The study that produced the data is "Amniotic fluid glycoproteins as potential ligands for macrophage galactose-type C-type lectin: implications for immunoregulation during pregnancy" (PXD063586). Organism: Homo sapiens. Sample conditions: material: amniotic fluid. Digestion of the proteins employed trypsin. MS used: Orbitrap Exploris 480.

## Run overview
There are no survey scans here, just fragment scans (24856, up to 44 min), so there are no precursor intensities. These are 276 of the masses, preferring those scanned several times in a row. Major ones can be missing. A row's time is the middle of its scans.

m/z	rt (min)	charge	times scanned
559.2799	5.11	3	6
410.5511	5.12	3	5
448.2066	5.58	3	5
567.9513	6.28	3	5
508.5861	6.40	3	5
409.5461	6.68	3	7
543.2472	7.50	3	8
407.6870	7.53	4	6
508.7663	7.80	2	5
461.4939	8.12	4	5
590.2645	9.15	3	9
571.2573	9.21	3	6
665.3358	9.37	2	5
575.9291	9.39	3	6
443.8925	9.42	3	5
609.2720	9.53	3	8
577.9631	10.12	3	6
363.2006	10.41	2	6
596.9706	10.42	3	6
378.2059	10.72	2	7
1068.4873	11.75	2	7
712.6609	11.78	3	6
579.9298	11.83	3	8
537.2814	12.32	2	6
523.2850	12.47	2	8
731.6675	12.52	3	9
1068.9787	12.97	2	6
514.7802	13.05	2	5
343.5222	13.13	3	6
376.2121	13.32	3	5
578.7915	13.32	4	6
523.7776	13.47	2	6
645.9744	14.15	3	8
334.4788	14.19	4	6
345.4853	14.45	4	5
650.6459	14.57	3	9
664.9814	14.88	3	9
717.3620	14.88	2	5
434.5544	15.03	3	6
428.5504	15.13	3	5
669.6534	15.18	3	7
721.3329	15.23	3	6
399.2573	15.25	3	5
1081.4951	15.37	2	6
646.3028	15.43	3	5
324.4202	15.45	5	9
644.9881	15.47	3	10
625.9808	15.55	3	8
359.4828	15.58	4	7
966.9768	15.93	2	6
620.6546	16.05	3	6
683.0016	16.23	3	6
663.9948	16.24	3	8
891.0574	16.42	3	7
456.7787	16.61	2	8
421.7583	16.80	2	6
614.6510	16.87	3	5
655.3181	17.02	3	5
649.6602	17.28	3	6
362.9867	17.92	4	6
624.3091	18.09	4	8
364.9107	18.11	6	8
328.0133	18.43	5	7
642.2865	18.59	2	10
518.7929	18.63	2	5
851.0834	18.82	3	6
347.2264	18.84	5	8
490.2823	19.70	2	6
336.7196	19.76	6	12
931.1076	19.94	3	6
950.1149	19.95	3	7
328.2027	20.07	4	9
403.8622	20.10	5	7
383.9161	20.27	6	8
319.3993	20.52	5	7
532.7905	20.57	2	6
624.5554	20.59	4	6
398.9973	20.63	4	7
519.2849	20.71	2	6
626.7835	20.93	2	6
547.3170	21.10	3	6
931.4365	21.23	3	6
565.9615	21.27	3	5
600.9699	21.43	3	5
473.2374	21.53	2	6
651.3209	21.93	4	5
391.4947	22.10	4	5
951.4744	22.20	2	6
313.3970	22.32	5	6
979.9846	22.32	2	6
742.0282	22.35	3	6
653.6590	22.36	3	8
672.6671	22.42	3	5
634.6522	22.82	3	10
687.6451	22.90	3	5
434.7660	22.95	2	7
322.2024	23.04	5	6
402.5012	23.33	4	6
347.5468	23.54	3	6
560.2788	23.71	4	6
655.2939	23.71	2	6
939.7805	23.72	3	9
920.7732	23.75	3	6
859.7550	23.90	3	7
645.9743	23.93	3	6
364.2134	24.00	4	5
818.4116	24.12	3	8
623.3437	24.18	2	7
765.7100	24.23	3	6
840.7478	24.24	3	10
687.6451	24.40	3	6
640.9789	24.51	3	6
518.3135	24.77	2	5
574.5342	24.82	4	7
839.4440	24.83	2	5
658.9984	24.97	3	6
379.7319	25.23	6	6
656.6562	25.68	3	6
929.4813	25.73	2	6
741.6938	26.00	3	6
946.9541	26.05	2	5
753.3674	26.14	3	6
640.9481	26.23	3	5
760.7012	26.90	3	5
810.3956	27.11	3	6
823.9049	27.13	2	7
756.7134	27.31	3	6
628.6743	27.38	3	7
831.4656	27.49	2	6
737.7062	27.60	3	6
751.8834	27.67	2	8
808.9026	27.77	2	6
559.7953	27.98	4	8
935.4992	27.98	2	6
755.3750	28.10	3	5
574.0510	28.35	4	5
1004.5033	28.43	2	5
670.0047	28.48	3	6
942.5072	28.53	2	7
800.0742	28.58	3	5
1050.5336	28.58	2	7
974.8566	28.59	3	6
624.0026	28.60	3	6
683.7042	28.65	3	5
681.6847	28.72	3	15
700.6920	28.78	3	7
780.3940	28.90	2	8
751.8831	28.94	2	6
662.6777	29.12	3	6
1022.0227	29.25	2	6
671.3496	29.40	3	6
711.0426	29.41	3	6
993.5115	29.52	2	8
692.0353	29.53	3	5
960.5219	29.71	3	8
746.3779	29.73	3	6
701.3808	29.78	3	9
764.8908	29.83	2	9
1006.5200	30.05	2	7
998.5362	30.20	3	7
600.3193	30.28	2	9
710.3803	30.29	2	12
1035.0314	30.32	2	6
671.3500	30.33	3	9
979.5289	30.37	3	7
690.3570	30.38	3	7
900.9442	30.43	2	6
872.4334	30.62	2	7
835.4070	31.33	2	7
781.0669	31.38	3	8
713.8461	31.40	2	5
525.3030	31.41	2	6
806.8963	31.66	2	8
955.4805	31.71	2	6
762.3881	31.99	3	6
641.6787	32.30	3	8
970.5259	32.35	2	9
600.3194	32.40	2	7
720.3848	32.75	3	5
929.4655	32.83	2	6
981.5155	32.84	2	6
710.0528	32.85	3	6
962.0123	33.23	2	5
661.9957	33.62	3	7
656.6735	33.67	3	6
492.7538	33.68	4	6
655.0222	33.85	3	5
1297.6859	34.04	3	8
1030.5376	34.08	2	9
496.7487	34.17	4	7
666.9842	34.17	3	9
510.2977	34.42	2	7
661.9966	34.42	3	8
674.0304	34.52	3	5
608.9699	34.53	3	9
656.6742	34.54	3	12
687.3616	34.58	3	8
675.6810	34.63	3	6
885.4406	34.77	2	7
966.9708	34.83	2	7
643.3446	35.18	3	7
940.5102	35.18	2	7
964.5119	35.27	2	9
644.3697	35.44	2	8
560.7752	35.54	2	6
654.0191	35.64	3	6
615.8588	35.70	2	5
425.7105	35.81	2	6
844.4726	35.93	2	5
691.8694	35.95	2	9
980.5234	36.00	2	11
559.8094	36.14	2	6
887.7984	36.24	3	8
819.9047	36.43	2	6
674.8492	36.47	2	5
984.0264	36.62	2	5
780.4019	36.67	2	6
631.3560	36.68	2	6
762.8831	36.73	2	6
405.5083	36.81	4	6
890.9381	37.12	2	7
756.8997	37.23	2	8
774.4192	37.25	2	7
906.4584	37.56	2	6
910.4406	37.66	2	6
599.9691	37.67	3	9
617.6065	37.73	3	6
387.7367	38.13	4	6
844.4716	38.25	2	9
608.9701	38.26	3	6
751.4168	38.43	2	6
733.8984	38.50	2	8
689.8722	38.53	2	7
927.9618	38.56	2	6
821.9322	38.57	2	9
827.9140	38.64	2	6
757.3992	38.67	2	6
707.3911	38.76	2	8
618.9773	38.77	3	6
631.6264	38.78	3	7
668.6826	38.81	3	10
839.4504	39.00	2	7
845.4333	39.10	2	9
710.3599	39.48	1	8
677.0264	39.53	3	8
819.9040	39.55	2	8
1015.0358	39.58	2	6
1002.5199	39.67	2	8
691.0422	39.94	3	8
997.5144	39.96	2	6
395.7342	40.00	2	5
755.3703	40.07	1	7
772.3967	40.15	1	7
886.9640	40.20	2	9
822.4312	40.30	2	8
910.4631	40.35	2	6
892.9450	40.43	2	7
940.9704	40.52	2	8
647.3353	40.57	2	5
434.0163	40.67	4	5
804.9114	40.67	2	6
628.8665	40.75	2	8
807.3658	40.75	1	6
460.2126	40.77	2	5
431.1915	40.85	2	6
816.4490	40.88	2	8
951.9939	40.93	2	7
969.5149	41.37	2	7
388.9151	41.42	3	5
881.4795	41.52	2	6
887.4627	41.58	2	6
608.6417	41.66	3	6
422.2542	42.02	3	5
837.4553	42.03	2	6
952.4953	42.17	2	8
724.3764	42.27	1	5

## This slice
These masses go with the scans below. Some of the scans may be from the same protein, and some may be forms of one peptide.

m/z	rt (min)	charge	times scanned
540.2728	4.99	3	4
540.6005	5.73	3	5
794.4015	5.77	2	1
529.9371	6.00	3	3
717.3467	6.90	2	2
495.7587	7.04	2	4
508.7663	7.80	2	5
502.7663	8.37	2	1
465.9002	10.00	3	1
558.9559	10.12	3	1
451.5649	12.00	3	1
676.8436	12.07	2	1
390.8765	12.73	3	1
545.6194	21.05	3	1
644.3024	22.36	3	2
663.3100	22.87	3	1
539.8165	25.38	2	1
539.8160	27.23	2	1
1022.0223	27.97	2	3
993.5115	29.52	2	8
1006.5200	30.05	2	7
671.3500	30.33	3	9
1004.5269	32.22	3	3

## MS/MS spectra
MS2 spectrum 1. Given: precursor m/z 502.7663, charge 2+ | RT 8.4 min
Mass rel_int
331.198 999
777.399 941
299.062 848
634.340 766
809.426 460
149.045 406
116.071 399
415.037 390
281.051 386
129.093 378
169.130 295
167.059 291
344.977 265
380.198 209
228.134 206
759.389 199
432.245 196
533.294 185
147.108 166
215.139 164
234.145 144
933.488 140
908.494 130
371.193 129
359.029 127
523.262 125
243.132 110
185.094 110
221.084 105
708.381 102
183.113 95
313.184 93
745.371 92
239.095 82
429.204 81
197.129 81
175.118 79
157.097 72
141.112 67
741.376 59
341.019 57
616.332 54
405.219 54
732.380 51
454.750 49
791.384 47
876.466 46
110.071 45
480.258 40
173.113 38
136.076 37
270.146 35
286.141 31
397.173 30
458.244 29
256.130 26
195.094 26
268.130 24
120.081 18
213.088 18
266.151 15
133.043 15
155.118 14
Putative IDs:
#1 AGVE(me)TTTPSK [0.90]
Interpreted peaks: y2 234.145 | y3 331.198 | y4 432.245 | y5 533.294 | y6 634.340 | y7 777.399 | y8 876.466 | y9 933.488 | b3 228.134 | b4 371.193 | y3-18 313.184 | y6-18 616.332 | y7-18 759.389 | y7-18^2 380.198 | y9-18^2 458.244 | TPS-18 internal 268.130 | TPS internal 286.141

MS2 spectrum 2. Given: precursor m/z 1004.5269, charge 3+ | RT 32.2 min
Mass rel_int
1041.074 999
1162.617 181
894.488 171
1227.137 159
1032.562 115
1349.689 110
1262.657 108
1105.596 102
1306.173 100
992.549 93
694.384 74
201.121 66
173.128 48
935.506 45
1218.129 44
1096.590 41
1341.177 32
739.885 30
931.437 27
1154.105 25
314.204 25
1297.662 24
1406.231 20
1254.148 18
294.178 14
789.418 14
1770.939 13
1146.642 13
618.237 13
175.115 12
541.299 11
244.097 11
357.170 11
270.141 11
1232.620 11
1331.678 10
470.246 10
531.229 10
Putative IDs:
#1 SLLSSAENEPPVPLVSNWRPPQPINNR [0.99]
Interpreted peaks: y8 935.506 | y12^2 739.885 | y13^2 789.418 | y15^2 894.488 | y17^2 992.549 | y18^2 1041.074 | y19^2 1105.596 | y20^2 1162.617 | y21^2 1227.137 | y22^2 1262.657 | y23^2 1306.173 | y24^2 1349.689 | y25^2 1406.231 | b2 201.121 | b3 314.204 | b9 931.437 | y15-17 1770.939 | y18-17^2 1032.562 | y19-18^2 1096.590 | y20-17^2 1154.105 | y21-18^2 1218.129 | y22-17^2 1254.148 | y23-17^2 1297.662 | y24-17^2 1341.177 | b6-18 541.299 | a2 173.128

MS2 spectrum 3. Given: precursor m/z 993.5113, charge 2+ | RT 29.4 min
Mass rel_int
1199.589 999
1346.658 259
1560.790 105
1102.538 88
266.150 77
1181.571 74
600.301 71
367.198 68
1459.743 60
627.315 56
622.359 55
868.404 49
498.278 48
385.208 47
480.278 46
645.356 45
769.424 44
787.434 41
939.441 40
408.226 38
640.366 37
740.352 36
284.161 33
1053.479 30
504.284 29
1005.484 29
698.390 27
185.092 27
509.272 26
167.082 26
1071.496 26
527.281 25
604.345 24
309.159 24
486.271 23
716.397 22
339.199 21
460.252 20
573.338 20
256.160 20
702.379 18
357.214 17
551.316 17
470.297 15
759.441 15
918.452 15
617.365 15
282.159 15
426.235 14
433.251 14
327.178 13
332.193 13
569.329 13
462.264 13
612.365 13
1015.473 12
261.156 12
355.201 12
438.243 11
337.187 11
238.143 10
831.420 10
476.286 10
Putative IDs:
#1 AAPSVTLFPPSSEELQANK [0.99]
Interpreted peaks: y2 261.156 | y3 332.193 | y4 460.252 | y5 573.338 | y6 702.379 | y7 831.420 | y8 918.452 | y9 1005.484 | y10 1102.538 | y11 1199.589 | y11^2 600.301 | y12 1346.658 | y13 1459.743 | y14 1560.790 | b5 426.235 | b6 527.281 | b7 640.366 | b8 787.434 | y11-18 1181.571 | b4-18 309.159 | b5-18 408.226 | b6-18 509.272 | b7-18 622.359 | b8-18 769.424 | a8 759.441 | PS-18 internal 167.082 | PS internal 185.092 | PSV-18 internal 266.150 | PSV internal 284.161 | APSV internal 355.201 | PSVT internal 385.208 | PSVTLF internal 645.356

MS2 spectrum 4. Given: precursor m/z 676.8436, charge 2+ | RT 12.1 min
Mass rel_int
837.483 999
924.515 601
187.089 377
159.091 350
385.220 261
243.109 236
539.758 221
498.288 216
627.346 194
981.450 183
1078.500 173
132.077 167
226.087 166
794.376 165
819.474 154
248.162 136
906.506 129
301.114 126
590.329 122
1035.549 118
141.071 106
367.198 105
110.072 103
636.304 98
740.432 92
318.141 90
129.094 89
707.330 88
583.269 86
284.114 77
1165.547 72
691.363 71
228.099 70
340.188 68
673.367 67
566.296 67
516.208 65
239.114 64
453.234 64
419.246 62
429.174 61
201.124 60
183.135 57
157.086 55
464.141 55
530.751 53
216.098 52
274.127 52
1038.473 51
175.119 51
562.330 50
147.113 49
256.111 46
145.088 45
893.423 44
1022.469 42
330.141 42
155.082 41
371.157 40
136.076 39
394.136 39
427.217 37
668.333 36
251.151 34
Putative IDs:
#1 GENQSPVE(me)LHTK [0.45]
Interpreted peaks: y1 147.113 | y2 248.162 | y3 385.220 | y6 740.432 | y7 837.483 | y7^2 419.246 | y8 924.515 | b3 301.114 | b4 429.174 | b5 516.208 | y7-18 819.474 | y8-18 906.506 | y9-17 1035.549 | parent-17^2 668.333 | NQS internal 330.141 | PVE(me) internal 340.188 | SPVE(me) internal 427.217 | PVE(me)LH internal 590.329 | immonium H 110.072

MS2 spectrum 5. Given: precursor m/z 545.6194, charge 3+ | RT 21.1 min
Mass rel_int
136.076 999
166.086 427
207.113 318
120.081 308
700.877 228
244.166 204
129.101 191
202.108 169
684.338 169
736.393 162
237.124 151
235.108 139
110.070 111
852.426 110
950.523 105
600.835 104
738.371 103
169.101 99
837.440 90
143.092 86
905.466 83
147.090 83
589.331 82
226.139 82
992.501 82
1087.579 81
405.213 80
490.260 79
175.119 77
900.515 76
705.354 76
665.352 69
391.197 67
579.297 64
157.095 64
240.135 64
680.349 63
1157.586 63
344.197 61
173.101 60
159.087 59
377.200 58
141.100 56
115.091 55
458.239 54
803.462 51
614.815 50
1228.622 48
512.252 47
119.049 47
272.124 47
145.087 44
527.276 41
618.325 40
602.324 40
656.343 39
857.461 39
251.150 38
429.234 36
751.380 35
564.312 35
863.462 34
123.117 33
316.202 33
Putative IDs:
#1 YAAELHLVH(cam)WNPK [0.70]
Interpreted peaks: y2 244.166 | y5 738.371 | y6 837.440 | y7 950.523 | y8 1087.579 | y9^2 600.835 | y10^2 665.352 | y11^2 700.877 | y12^2 736.393 | b2 235.108 | y1-18 129.101 | a2 207.113 | LH internal 251.150 | AAE internal 272.124 | immonium H 110.070 | immonium Y 136.076

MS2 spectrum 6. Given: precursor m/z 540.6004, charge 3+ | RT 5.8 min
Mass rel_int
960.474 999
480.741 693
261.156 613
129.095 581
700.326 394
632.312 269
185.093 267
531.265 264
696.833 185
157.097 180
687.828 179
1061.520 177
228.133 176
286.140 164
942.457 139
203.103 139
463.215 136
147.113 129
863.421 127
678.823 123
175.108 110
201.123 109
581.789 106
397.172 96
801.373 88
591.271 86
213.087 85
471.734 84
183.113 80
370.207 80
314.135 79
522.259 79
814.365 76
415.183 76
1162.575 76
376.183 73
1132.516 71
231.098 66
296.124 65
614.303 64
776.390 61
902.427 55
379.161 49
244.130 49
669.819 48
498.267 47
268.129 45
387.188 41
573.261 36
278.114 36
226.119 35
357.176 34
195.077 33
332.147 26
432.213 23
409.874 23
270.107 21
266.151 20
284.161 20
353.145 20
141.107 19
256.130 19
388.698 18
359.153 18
Putative IDs:
#1 AGVETTTPSK(cm)QSNNK [0.75]
Interpreted peaks: y1 147.113 | y2 261.156 | y6 776.390 | y6^2 388.698 | y7 863.421 | y7^2 432.213 | y8 960.474 | y8^2 480.741 | y9 1061.520 | y9^2 531.265 | y10 1162.575 | y10^2 581.789 | y11^2 632.312 | y12^2 696.833 | b3 228.133 | b4 357.176 | y2-17 244.130 | y5-17 573.261 | y8-18 942.457 | y8-18^2 471.734 | y9-18^2 522.259 | y12-18^2 687.828 | GV internal 157.097 | TT-28 internal 175.108 | PS internal 185.093 | TT internal 203.103 | ET-18 internal 213.087 | ET internal 231.098 | GVE-18 internal 268.129 | GVE internal 286.140 | ETT-18 internal 314.135 | ETT internal 332.147 | GVET internal 387.188 | PSK(cm)QSN internal 700.326

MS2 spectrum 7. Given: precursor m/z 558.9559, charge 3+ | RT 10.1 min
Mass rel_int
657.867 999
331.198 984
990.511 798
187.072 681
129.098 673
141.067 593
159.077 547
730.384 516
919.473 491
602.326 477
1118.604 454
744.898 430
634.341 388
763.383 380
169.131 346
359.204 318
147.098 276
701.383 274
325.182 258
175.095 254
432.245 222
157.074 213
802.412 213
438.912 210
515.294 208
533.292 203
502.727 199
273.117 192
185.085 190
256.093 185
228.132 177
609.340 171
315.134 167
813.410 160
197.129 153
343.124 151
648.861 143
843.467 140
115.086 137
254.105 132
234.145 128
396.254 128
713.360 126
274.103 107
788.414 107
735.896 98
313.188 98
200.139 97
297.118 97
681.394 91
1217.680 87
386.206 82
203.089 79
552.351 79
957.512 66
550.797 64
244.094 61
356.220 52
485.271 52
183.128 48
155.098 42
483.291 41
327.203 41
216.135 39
Relative to scan 1, this peptide measures about 670.33 Da heavier. Recurring here: scan 1's y2, y3, y4, y5 and y6.
Putative IDs:
#1 ADSSPVKAGVETTTPSK [0.99]
Interpreted peaks: y2 234.145 | y3 331.198 | y4 432.245 | y5 533.292 | y6 634.341 | y7 763.383 | y9 919.473 | y10 990.511 | y11 1118.604 | y12 1217.680 | y12^2 609.340 | y13^2 657.867 | y14^2 701.383 | y15^2 744.898 | y16^2 802.412 | b2 187.072 | b3 274.103 | b9 813.410 | y2-18 216.135 | y3-18 313.188 | y11-18^2 550.797 | y13-18^2 648.861 | y15-18^2 735.896 | b3-18 256.093 | b4-18 343.124 | a2 159.077 | PV internal 197.129 | KA internal 200.139 | AGV internal 228.132 | PVKAGV internal 552.351

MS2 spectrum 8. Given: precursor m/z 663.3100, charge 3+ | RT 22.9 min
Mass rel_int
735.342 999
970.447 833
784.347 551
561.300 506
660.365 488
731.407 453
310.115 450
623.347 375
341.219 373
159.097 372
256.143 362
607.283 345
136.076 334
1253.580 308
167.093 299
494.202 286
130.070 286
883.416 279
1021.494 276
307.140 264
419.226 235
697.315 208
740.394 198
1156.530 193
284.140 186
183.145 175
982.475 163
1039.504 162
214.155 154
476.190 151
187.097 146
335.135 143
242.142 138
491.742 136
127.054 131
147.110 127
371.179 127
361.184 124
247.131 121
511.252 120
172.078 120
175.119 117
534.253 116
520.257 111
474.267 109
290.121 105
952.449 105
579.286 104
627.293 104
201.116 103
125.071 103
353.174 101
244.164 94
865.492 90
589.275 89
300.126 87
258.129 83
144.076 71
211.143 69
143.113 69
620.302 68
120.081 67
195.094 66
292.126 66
Putative IDs:
#1 H(cam)DPSLQPWSVSYDGGSAK [0.35]
#2 (cam)-HDPSLQPWSVSYDGGSAK [0.30]
#3 HD(cam)PSLQPWSVSYDGGSAK [0.05]
Too few site-determining ions to place the modification firmly.
Interpreted peaks under the best match: y1 147.110 | y5 419.226 | y6 534.253 | y7 697.315 | y8 784.347 | y9 883.416 | y10 970.447 | y11 1156.530 | y12 1253.580 | y12^2 627.293 | b2 310.115 | b4 494.202 | b5 607.283 | b6 735.342 | b4-18 476.190 | b5-18 589.275 | a1 167.093 | a5 579.286 | PW-28 internal 256.143 | PW internal 284.140 | immonium Y 136.076

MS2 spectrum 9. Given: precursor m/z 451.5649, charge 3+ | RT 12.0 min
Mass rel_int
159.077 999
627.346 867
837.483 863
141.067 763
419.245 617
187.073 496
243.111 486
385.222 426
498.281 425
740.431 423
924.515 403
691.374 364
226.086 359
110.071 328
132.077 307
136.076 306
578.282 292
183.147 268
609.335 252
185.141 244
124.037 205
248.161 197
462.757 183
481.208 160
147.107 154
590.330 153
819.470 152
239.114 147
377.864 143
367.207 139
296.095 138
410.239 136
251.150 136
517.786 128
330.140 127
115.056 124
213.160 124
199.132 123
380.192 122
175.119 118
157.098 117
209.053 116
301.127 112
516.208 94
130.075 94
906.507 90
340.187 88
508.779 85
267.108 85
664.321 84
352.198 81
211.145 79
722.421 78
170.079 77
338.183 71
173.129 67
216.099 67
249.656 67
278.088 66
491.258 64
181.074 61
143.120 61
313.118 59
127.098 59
Putative IDs: unknown

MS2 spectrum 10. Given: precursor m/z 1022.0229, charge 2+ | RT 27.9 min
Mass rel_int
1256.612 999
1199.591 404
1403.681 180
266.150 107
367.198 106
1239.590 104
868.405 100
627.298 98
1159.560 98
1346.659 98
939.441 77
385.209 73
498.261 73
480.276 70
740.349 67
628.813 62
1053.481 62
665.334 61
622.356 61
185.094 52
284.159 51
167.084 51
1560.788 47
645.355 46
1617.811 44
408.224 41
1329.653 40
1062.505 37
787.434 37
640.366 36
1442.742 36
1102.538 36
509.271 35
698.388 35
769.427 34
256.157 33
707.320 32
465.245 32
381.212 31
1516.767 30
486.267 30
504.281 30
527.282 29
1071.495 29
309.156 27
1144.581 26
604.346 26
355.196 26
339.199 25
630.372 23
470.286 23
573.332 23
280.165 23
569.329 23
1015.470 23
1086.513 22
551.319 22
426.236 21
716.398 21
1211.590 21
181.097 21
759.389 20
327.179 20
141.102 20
Putative IDs:
#1 AAPSVTLFPPSSEE(cam)LQANK [0.35]
#2 AAPSVTLFPPSSE(cam)ELQANK [0.05]
Too few site-determining ions to place the modification firmly.
Interpreted peaks under the best match: y5 573.332 | y9 1062.505 | y10 1159.560 | y11 1256.612 | y11^2 628.813 | y12 1403.681 | y13 1516.767 | y14 1617.811 | b5 426.236 | b6 527.282 | b7 640.366 | b8 787.434 | y11-17 1239.590 | b4-18 309.156 | b5-18 408.224 | b6-18 509.271 | b7-18 622.356 | b8-18 769.427 | PS internal 185.094 | PSV-18 internal 266.150 | PSV internal 284.159 | APSV internal 355.196 | PSVT internal 385.209

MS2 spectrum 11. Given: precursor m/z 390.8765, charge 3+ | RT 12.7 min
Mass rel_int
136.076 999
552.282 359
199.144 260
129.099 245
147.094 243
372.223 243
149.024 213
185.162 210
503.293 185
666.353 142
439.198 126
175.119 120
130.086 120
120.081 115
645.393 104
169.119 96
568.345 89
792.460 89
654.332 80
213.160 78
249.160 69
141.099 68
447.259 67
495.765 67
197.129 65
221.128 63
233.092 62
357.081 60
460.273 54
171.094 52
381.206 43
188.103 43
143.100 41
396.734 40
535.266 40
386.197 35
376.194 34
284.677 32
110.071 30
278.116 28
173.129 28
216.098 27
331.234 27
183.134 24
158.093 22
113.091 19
Putative IDs:
#1 YNTFK(cam)EALK [0.75]
Interpreted peaks: y3 331.234 | y4 460.273 | y5 645.393 | y6 792.460 | y6^2 396.734 | y7^2 447.259 | b2 278.116 | y1-17 130.086 | y8-17^2 495.765 | immonium F 120.081 | immonium Y 136.076

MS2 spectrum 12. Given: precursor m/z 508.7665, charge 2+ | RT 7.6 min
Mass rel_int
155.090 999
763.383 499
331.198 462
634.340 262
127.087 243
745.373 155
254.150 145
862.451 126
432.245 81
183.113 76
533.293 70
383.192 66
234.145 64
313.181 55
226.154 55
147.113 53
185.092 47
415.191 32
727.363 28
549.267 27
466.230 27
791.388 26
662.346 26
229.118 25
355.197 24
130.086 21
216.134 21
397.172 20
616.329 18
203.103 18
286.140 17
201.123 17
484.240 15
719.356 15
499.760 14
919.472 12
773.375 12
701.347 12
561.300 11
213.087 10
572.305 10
Relative to scan 1, the neutral mass is about 12.00 Da heavier. Recurring here: scan 1's y2, y3, y4, y5 and y6. Moved by the same mass: scan 1's b4 to 383.192.
Putative IDs:
#1 (+26)-AGVETTTPSK [0.90]
Interpreted peaks: y1 147.113 | y2 234.145 | y3 331.198 | y4 432.245 | y5 533.293 | y6 634.340 | y7 763.383 | y8 862.451 | y9 919.472 | b3 254.150 | b4 383.192 | b5 484.240 | y1-17 130.086 | y2-18 216.134 | y6-18 616.329 | y7-18 745.373 | b5-18 466.230 | a2 127.087 | a3 226.154 | a4 355.197 | parent-18^2 499.760 | PS internal 185.092 | VE-28 internal 201.123 | TT internal 203.103 | VE internal 229.118 | GVE internal 286.140

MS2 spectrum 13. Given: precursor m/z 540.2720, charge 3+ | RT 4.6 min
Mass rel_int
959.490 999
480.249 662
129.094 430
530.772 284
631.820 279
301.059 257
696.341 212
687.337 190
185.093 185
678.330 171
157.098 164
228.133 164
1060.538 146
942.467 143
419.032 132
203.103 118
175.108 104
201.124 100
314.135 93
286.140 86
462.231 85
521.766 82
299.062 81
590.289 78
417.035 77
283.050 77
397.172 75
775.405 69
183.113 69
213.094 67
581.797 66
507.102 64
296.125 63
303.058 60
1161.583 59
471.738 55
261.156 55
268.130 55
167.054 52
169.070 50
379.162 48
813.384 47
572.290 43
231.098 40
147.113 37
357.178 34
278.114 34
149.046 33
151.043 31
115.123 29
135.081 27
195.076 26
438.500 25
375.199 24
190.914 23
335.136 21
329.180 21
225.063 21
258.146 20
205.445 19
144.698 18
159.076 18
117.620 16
Putative IDs:
#1 AGVETTTPSK(cam)QSNNK [0.90]
Interpreted peaks: y1 147.113 | y2 261.156 | y3 375.199 | y4 462.231 | y5 590.289 | y6 775.405 | y8 959.490 | y8^2 480.249 | y9 1060.538 | y9^2 530.772 | y10 1161.583 | y11^2 631.820 | y12^2 696.341 | b3 228.133 | b4 357.178 | y8-17 942.467 | y8-17^2 471.738 | y9-18^2 521.766 | y10-18^2 572.290 | y12-18^2 687.337 | a4 329.180 | GV internal 157.098 | TT-28 internal 175.108 | PS internal 185.093 | TT internal 203.103 | ET internal 231.098 | GVE-18 internal 268.130 | GVE internal 286.140

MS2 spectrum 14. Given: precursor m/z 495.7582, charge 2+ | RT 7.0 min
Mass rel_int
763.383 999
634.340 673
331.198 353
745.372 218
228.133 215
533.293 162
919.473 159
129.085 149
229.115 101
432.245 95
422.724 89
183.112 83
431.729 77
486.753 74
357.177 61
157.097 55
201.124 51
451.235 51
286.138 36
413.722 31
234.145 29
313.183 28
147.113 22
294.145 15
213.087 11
Against scan 1, this peptide measures about 14.02 Da lighter. The peaks in common include that scan's b3, y2, y3, y4, y5 and y6. Shifted by that mass: that scan's b4 to 357.177, y7 to 763.383, y9 to 919.473.
Putative IDs:
#1 AGVETTTPSK [0.99]
Interpreted peaks: y1 147.113 | y2 234.145 | y3 331.198 | y4 432.245 | y5 533.293 | y6 634.340 | y7 763.383 | y8^2 431.729 | y9 919.473 | b3 228.133 | b4 357.177 | y3-18 313.183 | y7-18 745.372 | y8-18^2 422.724 | y9-18^2 451.235 | parent-18^2 486.753 | GV internal 157.097 | GVE internal 286.138

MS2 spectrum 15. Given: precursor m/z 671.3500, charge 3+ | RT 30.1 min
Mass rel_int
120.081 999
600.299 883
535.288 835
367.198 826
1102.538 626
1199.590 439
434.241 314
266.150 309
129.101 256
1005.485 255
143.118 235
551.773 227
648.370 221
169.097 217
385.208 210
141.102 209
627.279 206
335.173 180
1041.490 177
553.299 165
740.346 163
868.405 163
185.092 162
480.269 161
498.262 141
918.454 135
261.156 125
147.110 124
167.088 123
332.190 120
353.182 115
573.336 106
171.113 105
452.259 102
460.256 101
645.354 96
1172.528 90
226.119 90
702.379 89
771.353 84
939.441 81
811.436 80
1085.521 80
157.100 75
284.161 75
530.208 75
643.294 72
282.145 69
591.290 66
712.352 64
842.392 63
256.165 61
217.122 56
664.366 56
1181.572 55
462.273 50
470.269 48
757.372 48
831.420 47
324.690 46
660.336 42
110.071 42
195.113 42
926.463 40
Compared with scan 3, this peptide measures about 26.02 Da heavier. Recurring here: scan 3's y5, y6, y7, y8, y9, y10, y11 and y11^2. Shifted by that mass: scan 3's b6 to 553.299.
Putative IDs:
#1 (+26)-AAPSVTLFPPSSEELQANK [0.90]
Interpreted peaks: y1 147.110 | y2 261.156 | y3 332.190 | y4 460.256 | y5 573.336 | y6 702.379 | y7 831.420 | y8 918.454 | y9 1005.485 | y10 1102.538 | y10^2 551.773 | y11 1199.590 | y11^2 600.299 | b2 169.097 | b3 266.150 | b4 353.182 | b6 553.299 | y1-18 129.101 | y10-17 1085.521 | y11-18 1181.572 | y11-18^2 591.290 | b4-18 335.173 | b5-18 434.241 | b6-18 535.288 | b7-18 648.370 | a2 141.102 | PS internal 185.092 | PP internal 195.113 | PPS internal 282.145 | PSV internal 284.161 | PSVT internal 385.208 | PSSEE internal 530.208 | PSSEEL internal 643.294 | immonium F 120.081

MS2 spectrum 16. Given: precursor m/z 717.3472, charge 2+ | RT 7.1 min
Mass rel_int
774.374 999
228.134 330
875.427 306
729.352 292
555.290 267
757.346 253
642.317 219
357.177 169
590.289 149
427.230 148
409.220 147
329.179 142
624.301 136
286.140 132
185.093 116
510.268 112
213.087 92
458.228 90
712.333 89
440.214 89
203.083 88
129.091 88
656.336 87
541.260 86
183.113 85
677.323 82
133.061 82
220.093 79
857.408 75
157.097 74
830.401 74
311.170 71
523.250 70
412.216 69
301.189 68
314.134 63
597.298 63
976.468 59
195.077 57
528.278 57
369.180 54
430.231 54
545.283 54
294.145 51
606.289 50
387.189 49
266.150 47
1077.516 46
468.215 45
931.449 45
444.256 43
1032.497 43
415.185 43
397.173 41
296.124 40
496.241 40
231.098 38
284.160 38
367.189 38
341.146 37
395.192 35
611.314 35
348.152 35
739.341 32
Against scan 13, this peptide measures about 185.11 Da lighter. The peaks in common include that scan's b3 and b4. Moved by the same mass: that scan's y6 to 590.289 (y5 here), y8 to 774.374 (y7 here), y9 to 875.427 (y8 here), y10 to 976.468 (y9 here).
Putative IDs:
#1 AGVETTTPSKQSNN [0.99]
Interpreted peaks: y1 133.061 | y5 590.289 | y6 677.323 | y7 774.374 | y8 875.427 | y9 976.468 | y10 1077.516 | b3 228.134 | b4 357.177 | b5 458.228 | y7-17 757.346 | y8-18 857.408 | b5-18 440.214 | b6-18 541.260 | b7-18 642.317 | a5 430.231 | GV internal 157.097 | PS internal 185.093 | ET-18 internal 213.087 | ET internal 231.098 | GVE internal 286.140 | GVET internal 387.189 | PSKQS internal 528.278

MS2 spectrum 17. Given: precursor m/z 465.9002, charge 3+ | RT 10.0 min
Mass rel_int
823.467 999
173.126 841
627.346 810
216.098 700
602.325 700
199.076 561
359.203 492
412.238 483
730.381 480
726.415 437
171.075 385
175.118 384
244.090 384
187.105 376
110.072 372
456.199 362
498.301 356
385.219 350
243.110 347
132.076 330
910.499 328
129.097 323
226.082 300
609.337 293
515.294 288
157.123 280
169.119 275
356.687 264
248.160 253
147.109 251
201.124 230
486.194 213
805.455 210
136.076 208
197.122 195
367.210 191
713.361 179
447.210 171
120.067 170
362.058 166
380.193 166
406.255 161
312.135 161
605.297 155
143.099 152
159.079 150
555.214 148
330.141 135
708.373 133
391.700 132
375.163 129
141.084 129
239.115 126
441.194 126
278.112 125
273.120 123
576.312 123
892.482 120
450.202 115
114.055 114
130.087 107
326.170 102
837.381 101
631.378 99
Putative IDs:
#1 (cam)-GENQSPVELHTK [0.55]
#2 GE(cam)NQSPVELHTK [0.15]
Too few site-determining ions to place the modification firmly.
Interpreted peaks under the best match: y2 248.160 | y3 385.219 | y4 498.301 | y5 627.346 | y6 726.415 | y7 823.467 | y7^2 412.238 | y8 910.499 | b2 244.090 | b4 486.194 | y1-17 130.087 | y3-18 367.210 | y5-18 609.337 | y7-18 805.455 | y8-18 892.482 | b2-18 226.082 | b5-18 555.214 | a2 216.098 | a3 330.141 | PVE internal 326.170 | ELH internal 380.193 | PVELH internal 576.312 | immonium H 110.072

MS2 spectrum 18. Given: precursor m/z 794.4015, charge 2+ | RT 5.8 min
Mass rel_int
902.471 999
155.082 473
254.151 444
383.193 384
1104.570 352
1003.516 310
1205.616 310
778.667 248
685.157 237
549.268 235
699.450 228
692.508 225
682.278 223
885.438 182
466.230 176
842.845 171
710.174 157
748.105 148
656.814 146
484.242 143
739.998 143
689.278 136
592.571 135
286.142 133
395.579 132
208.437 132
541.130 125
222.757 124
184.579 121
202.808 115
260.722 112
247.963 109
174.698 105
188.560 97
Putative IDs:
#1 (+26)-AGVETTTPSKQSNNK [0.40]
Interpreted peaks: y8 902.471 | y9 1003.516 | y10 1104.570 | y11 1205.616 | b2 155.082 | b3 254.151 | b4 383.193 | b5 484.242 | y8-17 885.438 | b5-18 466.230 | GVE internal 286.142

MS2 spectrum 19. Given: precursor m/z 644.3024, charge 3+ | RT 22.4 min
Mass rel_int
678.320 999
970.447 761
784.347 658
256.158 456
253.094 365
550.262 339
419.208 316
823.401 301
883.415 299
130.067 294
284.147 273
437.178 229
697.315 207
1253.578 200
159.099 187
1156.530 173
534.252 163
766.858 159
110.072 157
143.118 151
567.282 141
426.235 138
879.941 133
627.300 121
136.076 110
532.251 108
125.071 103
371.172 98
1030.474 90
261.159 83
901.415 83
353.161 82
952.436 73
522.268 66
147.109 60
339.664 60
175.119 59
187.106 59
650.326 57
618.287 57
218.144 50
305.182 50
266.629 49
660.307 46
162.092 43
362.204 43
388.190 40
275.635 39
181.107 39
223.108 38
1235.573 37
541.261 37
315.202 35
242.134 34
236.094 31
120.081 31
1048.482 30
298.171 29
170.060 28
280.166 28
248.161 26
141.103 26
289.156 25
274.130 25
Putative IDs:
#1 HDPSLQPWSVSYDGGSAK [0.99]
Interpreted peaks: y3 305.182 | y4 362.204 | y6 534.252 | y7 697.315 | y8 784.347 | y9 883.415 | y10 970.447 | y11 1156.530 | y12 1253.578 | y12^2 627.300 | b2 253.094 | b4 437.178 | b5 550.262 | b5^2 275.635 | b6 678.320 | b6^2 339.664 | b7^2 388.190 | b9 1048.482 | y10-18 952.436 | y12-18 1235.573 | y12-18^2 618.287 | b5-18 532.251 | b5-18^2 266.629 | b6-18 660.307 | b9-18 1030.474 | a5 522.268 | a6 650.326 | SV internal 187.106 | PWS-18 internal 353.161 | PWS internal 371.172 | PSLQ internal 426.235 | immonium H 110.072 | immonium Y 136.076

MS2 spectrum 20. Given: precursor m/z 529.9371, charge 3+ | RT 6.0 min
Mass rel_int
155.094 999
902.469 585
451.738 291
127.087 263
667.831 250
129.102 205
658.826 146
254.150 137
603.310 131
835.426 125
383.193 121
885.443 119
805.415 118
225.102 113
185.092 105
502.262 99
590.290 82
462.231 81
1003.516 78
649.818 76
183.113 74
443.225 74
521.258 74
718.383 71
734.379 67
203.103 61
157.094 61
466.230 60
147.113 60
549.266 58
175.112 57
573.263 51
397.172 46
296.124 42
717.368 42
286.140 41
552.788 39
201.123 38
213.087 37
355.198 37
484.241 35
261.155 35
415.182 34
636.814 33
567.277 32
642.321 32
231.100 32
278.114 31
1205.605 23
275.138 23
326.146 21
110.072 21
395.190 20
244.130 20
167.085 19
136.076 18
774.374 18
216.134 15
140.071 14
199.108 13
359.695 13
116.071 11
Relative to scan 13, this peptide measures about 31.00 Da lighter. Shared peaks include that scan's y1, y2, y4 and y5.
Putative IDs:
#1 (+26)-AGVETTTPSKQSNNK [0.90]
Interpreted peaks: y1 147.113 | y2 261.155 | y4 462.231 | y5 590.290 | y6 718.383 | y6^2 359.695 | y7 805.415 | y8 902.469 | y8^2 451.738 | y9 1003.516 | y9^2 502.262 | y10^2 552.788 | y11 1205.605 | y11^2 603.310 | y12^2 667.831 | y13^2 717.368 | b3 254.150 | b4 383.193 | b5 484.241 | y1-18 129.102 | y2-17 244.130 | y5-17 573.263 | y8-17 885.443 | y8-17^2 443.225 | y12-18^2 658.826 | b5-18 466.230 | b6-18 567.277 | a2 127.087 | a4 355.198 | PS internal 185.092 | TP internal 199.108 | TT internal 203.103 | SK internal 216.134 | GVE internal 286.140 | PSKQSN internal 642.321

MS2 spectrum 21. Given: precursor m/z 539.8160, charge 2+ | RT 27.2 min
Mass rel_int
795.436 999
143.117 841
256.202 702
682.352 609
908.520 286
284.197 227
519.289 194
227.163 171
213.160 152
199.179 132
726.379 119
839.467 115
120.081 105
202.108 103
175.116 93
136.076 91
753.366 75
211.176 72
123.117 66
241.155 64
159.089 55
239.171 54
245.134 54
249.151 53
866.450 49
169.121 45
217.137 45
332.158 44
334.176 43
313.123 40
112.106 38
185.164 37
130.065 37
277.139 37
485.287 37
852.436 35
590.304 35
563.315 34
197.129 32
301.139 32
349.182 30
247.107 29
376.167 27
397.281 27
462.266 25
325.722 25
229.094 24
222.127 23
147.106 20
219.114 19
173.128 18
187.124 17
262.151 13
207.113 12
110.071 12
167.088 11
Putative IDs:
#1 LGLLSYKD(me)R [0.70]
#2 LGLLSYK(me)DR [0.15]
Too few site-determining ions to place the modification firmly.
Interpreted peaks under the best match: y5 682.352 | y6 795.436 | y7 908.520 | b3 284.197 | b4 397.281 | a2 143.117 | a3 256.202 | immonium Y 136.076

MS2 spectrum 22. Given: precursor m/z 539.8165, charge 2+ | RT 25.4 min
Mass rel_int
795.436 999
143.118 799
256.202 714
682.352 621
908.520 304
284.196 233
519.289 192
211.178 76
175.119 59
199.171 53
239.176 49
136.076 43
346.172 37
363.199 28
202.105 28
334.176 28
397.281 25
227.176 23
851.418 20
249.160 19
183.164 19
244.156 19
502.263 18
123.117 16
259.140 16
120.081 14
Putative IDs:
#1 LGLLSYKD(me)R [0.70]
#2 LGLLSYK(me)DR [0.15]
Too few site-determining ions to place the modification firmly.
Interpreted peaks under the best match: y1 175.119 | y5 682.352 | y6 795.436 | y7 908.520 | b3 284.196 | b4 397.281 | a2 143.118 | a3 256.202 | LL internal 227.176 | immonium Y 136.076

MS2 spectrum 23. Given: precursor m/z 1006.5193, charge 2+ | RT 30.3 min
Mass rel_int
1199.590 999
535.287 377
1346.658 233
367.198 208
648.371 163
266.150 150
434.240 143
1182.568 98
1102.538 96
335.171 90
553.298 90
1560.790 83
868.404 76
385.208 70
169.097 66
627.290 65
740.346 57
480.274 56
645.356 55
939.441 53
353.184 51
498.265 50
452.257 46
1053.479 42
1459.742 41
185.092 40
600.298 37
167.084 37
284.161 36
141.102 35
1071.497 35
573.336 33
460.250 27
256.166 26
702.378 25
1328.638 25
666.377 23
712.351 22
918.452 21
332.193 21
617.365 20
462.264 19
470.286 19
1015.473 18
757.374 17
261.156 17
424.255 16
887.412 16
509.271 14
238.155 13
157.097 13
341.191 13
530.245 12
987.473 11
Same neutral mass as scan 15, in a different charge state and at about the same time. Shared peaks include that scan's y3, y4, y5, y6, y8, y10, y11 and y11^2.
Putative IDs:
#1 (+26)-AAPSVTLFPPSSEELQANK [0.90]
Interpreted peaks: y2 261.156 | y3 332.193 | y4 460.250 | y5 573.336 | y6 702.378 | y8 918.452 | y10 1102.538 | y11 1199.590 | y11^2 600.298 | y12 1346.658 | y13 1459.742 | y14 1560.790 | b2 169.097 | b3 266.150 | b4 353.184 | b6 553.298 | b7 666.377 | y9-18 987.473 | y11-17 1182.568 | y12-18 1328.638 | b4-18 335.171 | b5-18 434.240 | b6-18 535.287 | b7-18 648.371 | a2 141.102 | a3 238.155 | PS-28 internal 157.097 | PS internal 185.092 | PSV internal 284.161 | PSVT internal 385.208 | PSVTLF internal 645.356

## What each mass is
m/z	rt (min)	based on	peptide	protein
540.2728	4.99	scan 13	AGVETTTPSK(cam)QSNNK	IGLC2 (or a close relative)
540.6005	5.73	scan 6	AGVETTTPSK(cm)QSNNK (uncertain)	IGLC2 (or a close relative), if the peptide is right
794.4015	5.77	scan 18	(+26)-AGVETTTPSKQSNNK (only a guess)	IGLC2 (or a close relative), if the peptide is right
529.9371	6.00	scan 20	(+26)-AGVETTTPSKQSNNK	IGLC2 (or a close relative)
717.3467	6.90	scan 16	AGVETTTPSKQSNN	IGLC2 (or a close relative)
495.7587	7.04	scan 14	AGVETTTPSK	IGLC2 (or a close relative)
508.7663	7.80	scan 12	(+26)-AGVETTTPSK	IGLC2 (or a close relative)
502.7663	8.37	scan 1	AGVE(me)TTTPSK	IGLC2 (or a close relative)
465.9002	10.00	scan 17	(cam)-GENQSPVELHTK (uncertain)	CA3, if the peptide is right
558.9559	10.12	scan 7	ADSSPVKAGVETTTPSK	IGLC2 (or a close relative)
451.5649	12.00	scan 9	not assigned	-
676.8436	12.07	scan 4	GENQSPVE(me)LHTK (only a guess)	CA3, if the peptide is right
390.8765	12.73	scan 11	YNTFK(cam)EALK (uncertain)	CA3, if the peptide is right
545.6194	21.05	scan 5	YAAELHLVH(cam)WNPK (uncertain)	CA3, if the peptide is right
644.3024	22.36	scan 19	HDPSLQPWSVSYDGGSAK	CA3
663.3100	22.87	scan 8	H(cam)DPSLQPWSVSYDGGSAK (only a guess)	CA3, if the peptide is right
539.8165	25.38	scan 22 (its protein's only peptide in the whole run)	LGLLSYKD(me)R (site uncertain)	TDRD6 (rests on one peptide)
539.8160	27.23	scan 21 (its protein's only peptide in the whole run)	LGLLSYKD(me)R (site uncertain)	TDRD6 (rests on one peptide)
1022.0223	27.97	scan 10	AAPSVTLFPPSSEE(cam)LQANK (only a guess)	IGLC2 (or a close relative), if the peptide is right
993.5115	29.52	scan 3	AAPSVTLFPPSSEELQANK	IGLC2 (or a close relative)
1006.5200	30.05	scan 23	(+26)-AAPSVTLFPPSSEELQANK	IGLC2 (or a close relative)
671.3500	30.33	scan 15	(+26)-AAPSVTLFPPSSEELQANK	IGLC2 (or a close relative)
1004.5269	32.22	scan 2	SLLSSAENEPPVPLVSNWRPPQPINNR	CA3

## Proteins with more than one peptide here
- Scans 1, 3, 7, 12, 13, 14, 15, 16, 20 and 23: 5 peptides of Immunoglobulin lambda constant 2 (IGLC2, P0DOY2). These scans cover residues 5-23 and 44-65 of its 106 residues. Each could also come from a close relative. Scans 6, 10 and 18 may belong here too.
- Scans 2 and 19: 2 peptides of Carbonic anhydrase 3 (CA3, P07451). These scans cover residues 40-57 and 227-253 of its 260 residues. Scans 4, 5, 8, 11 and 17 may belong here too.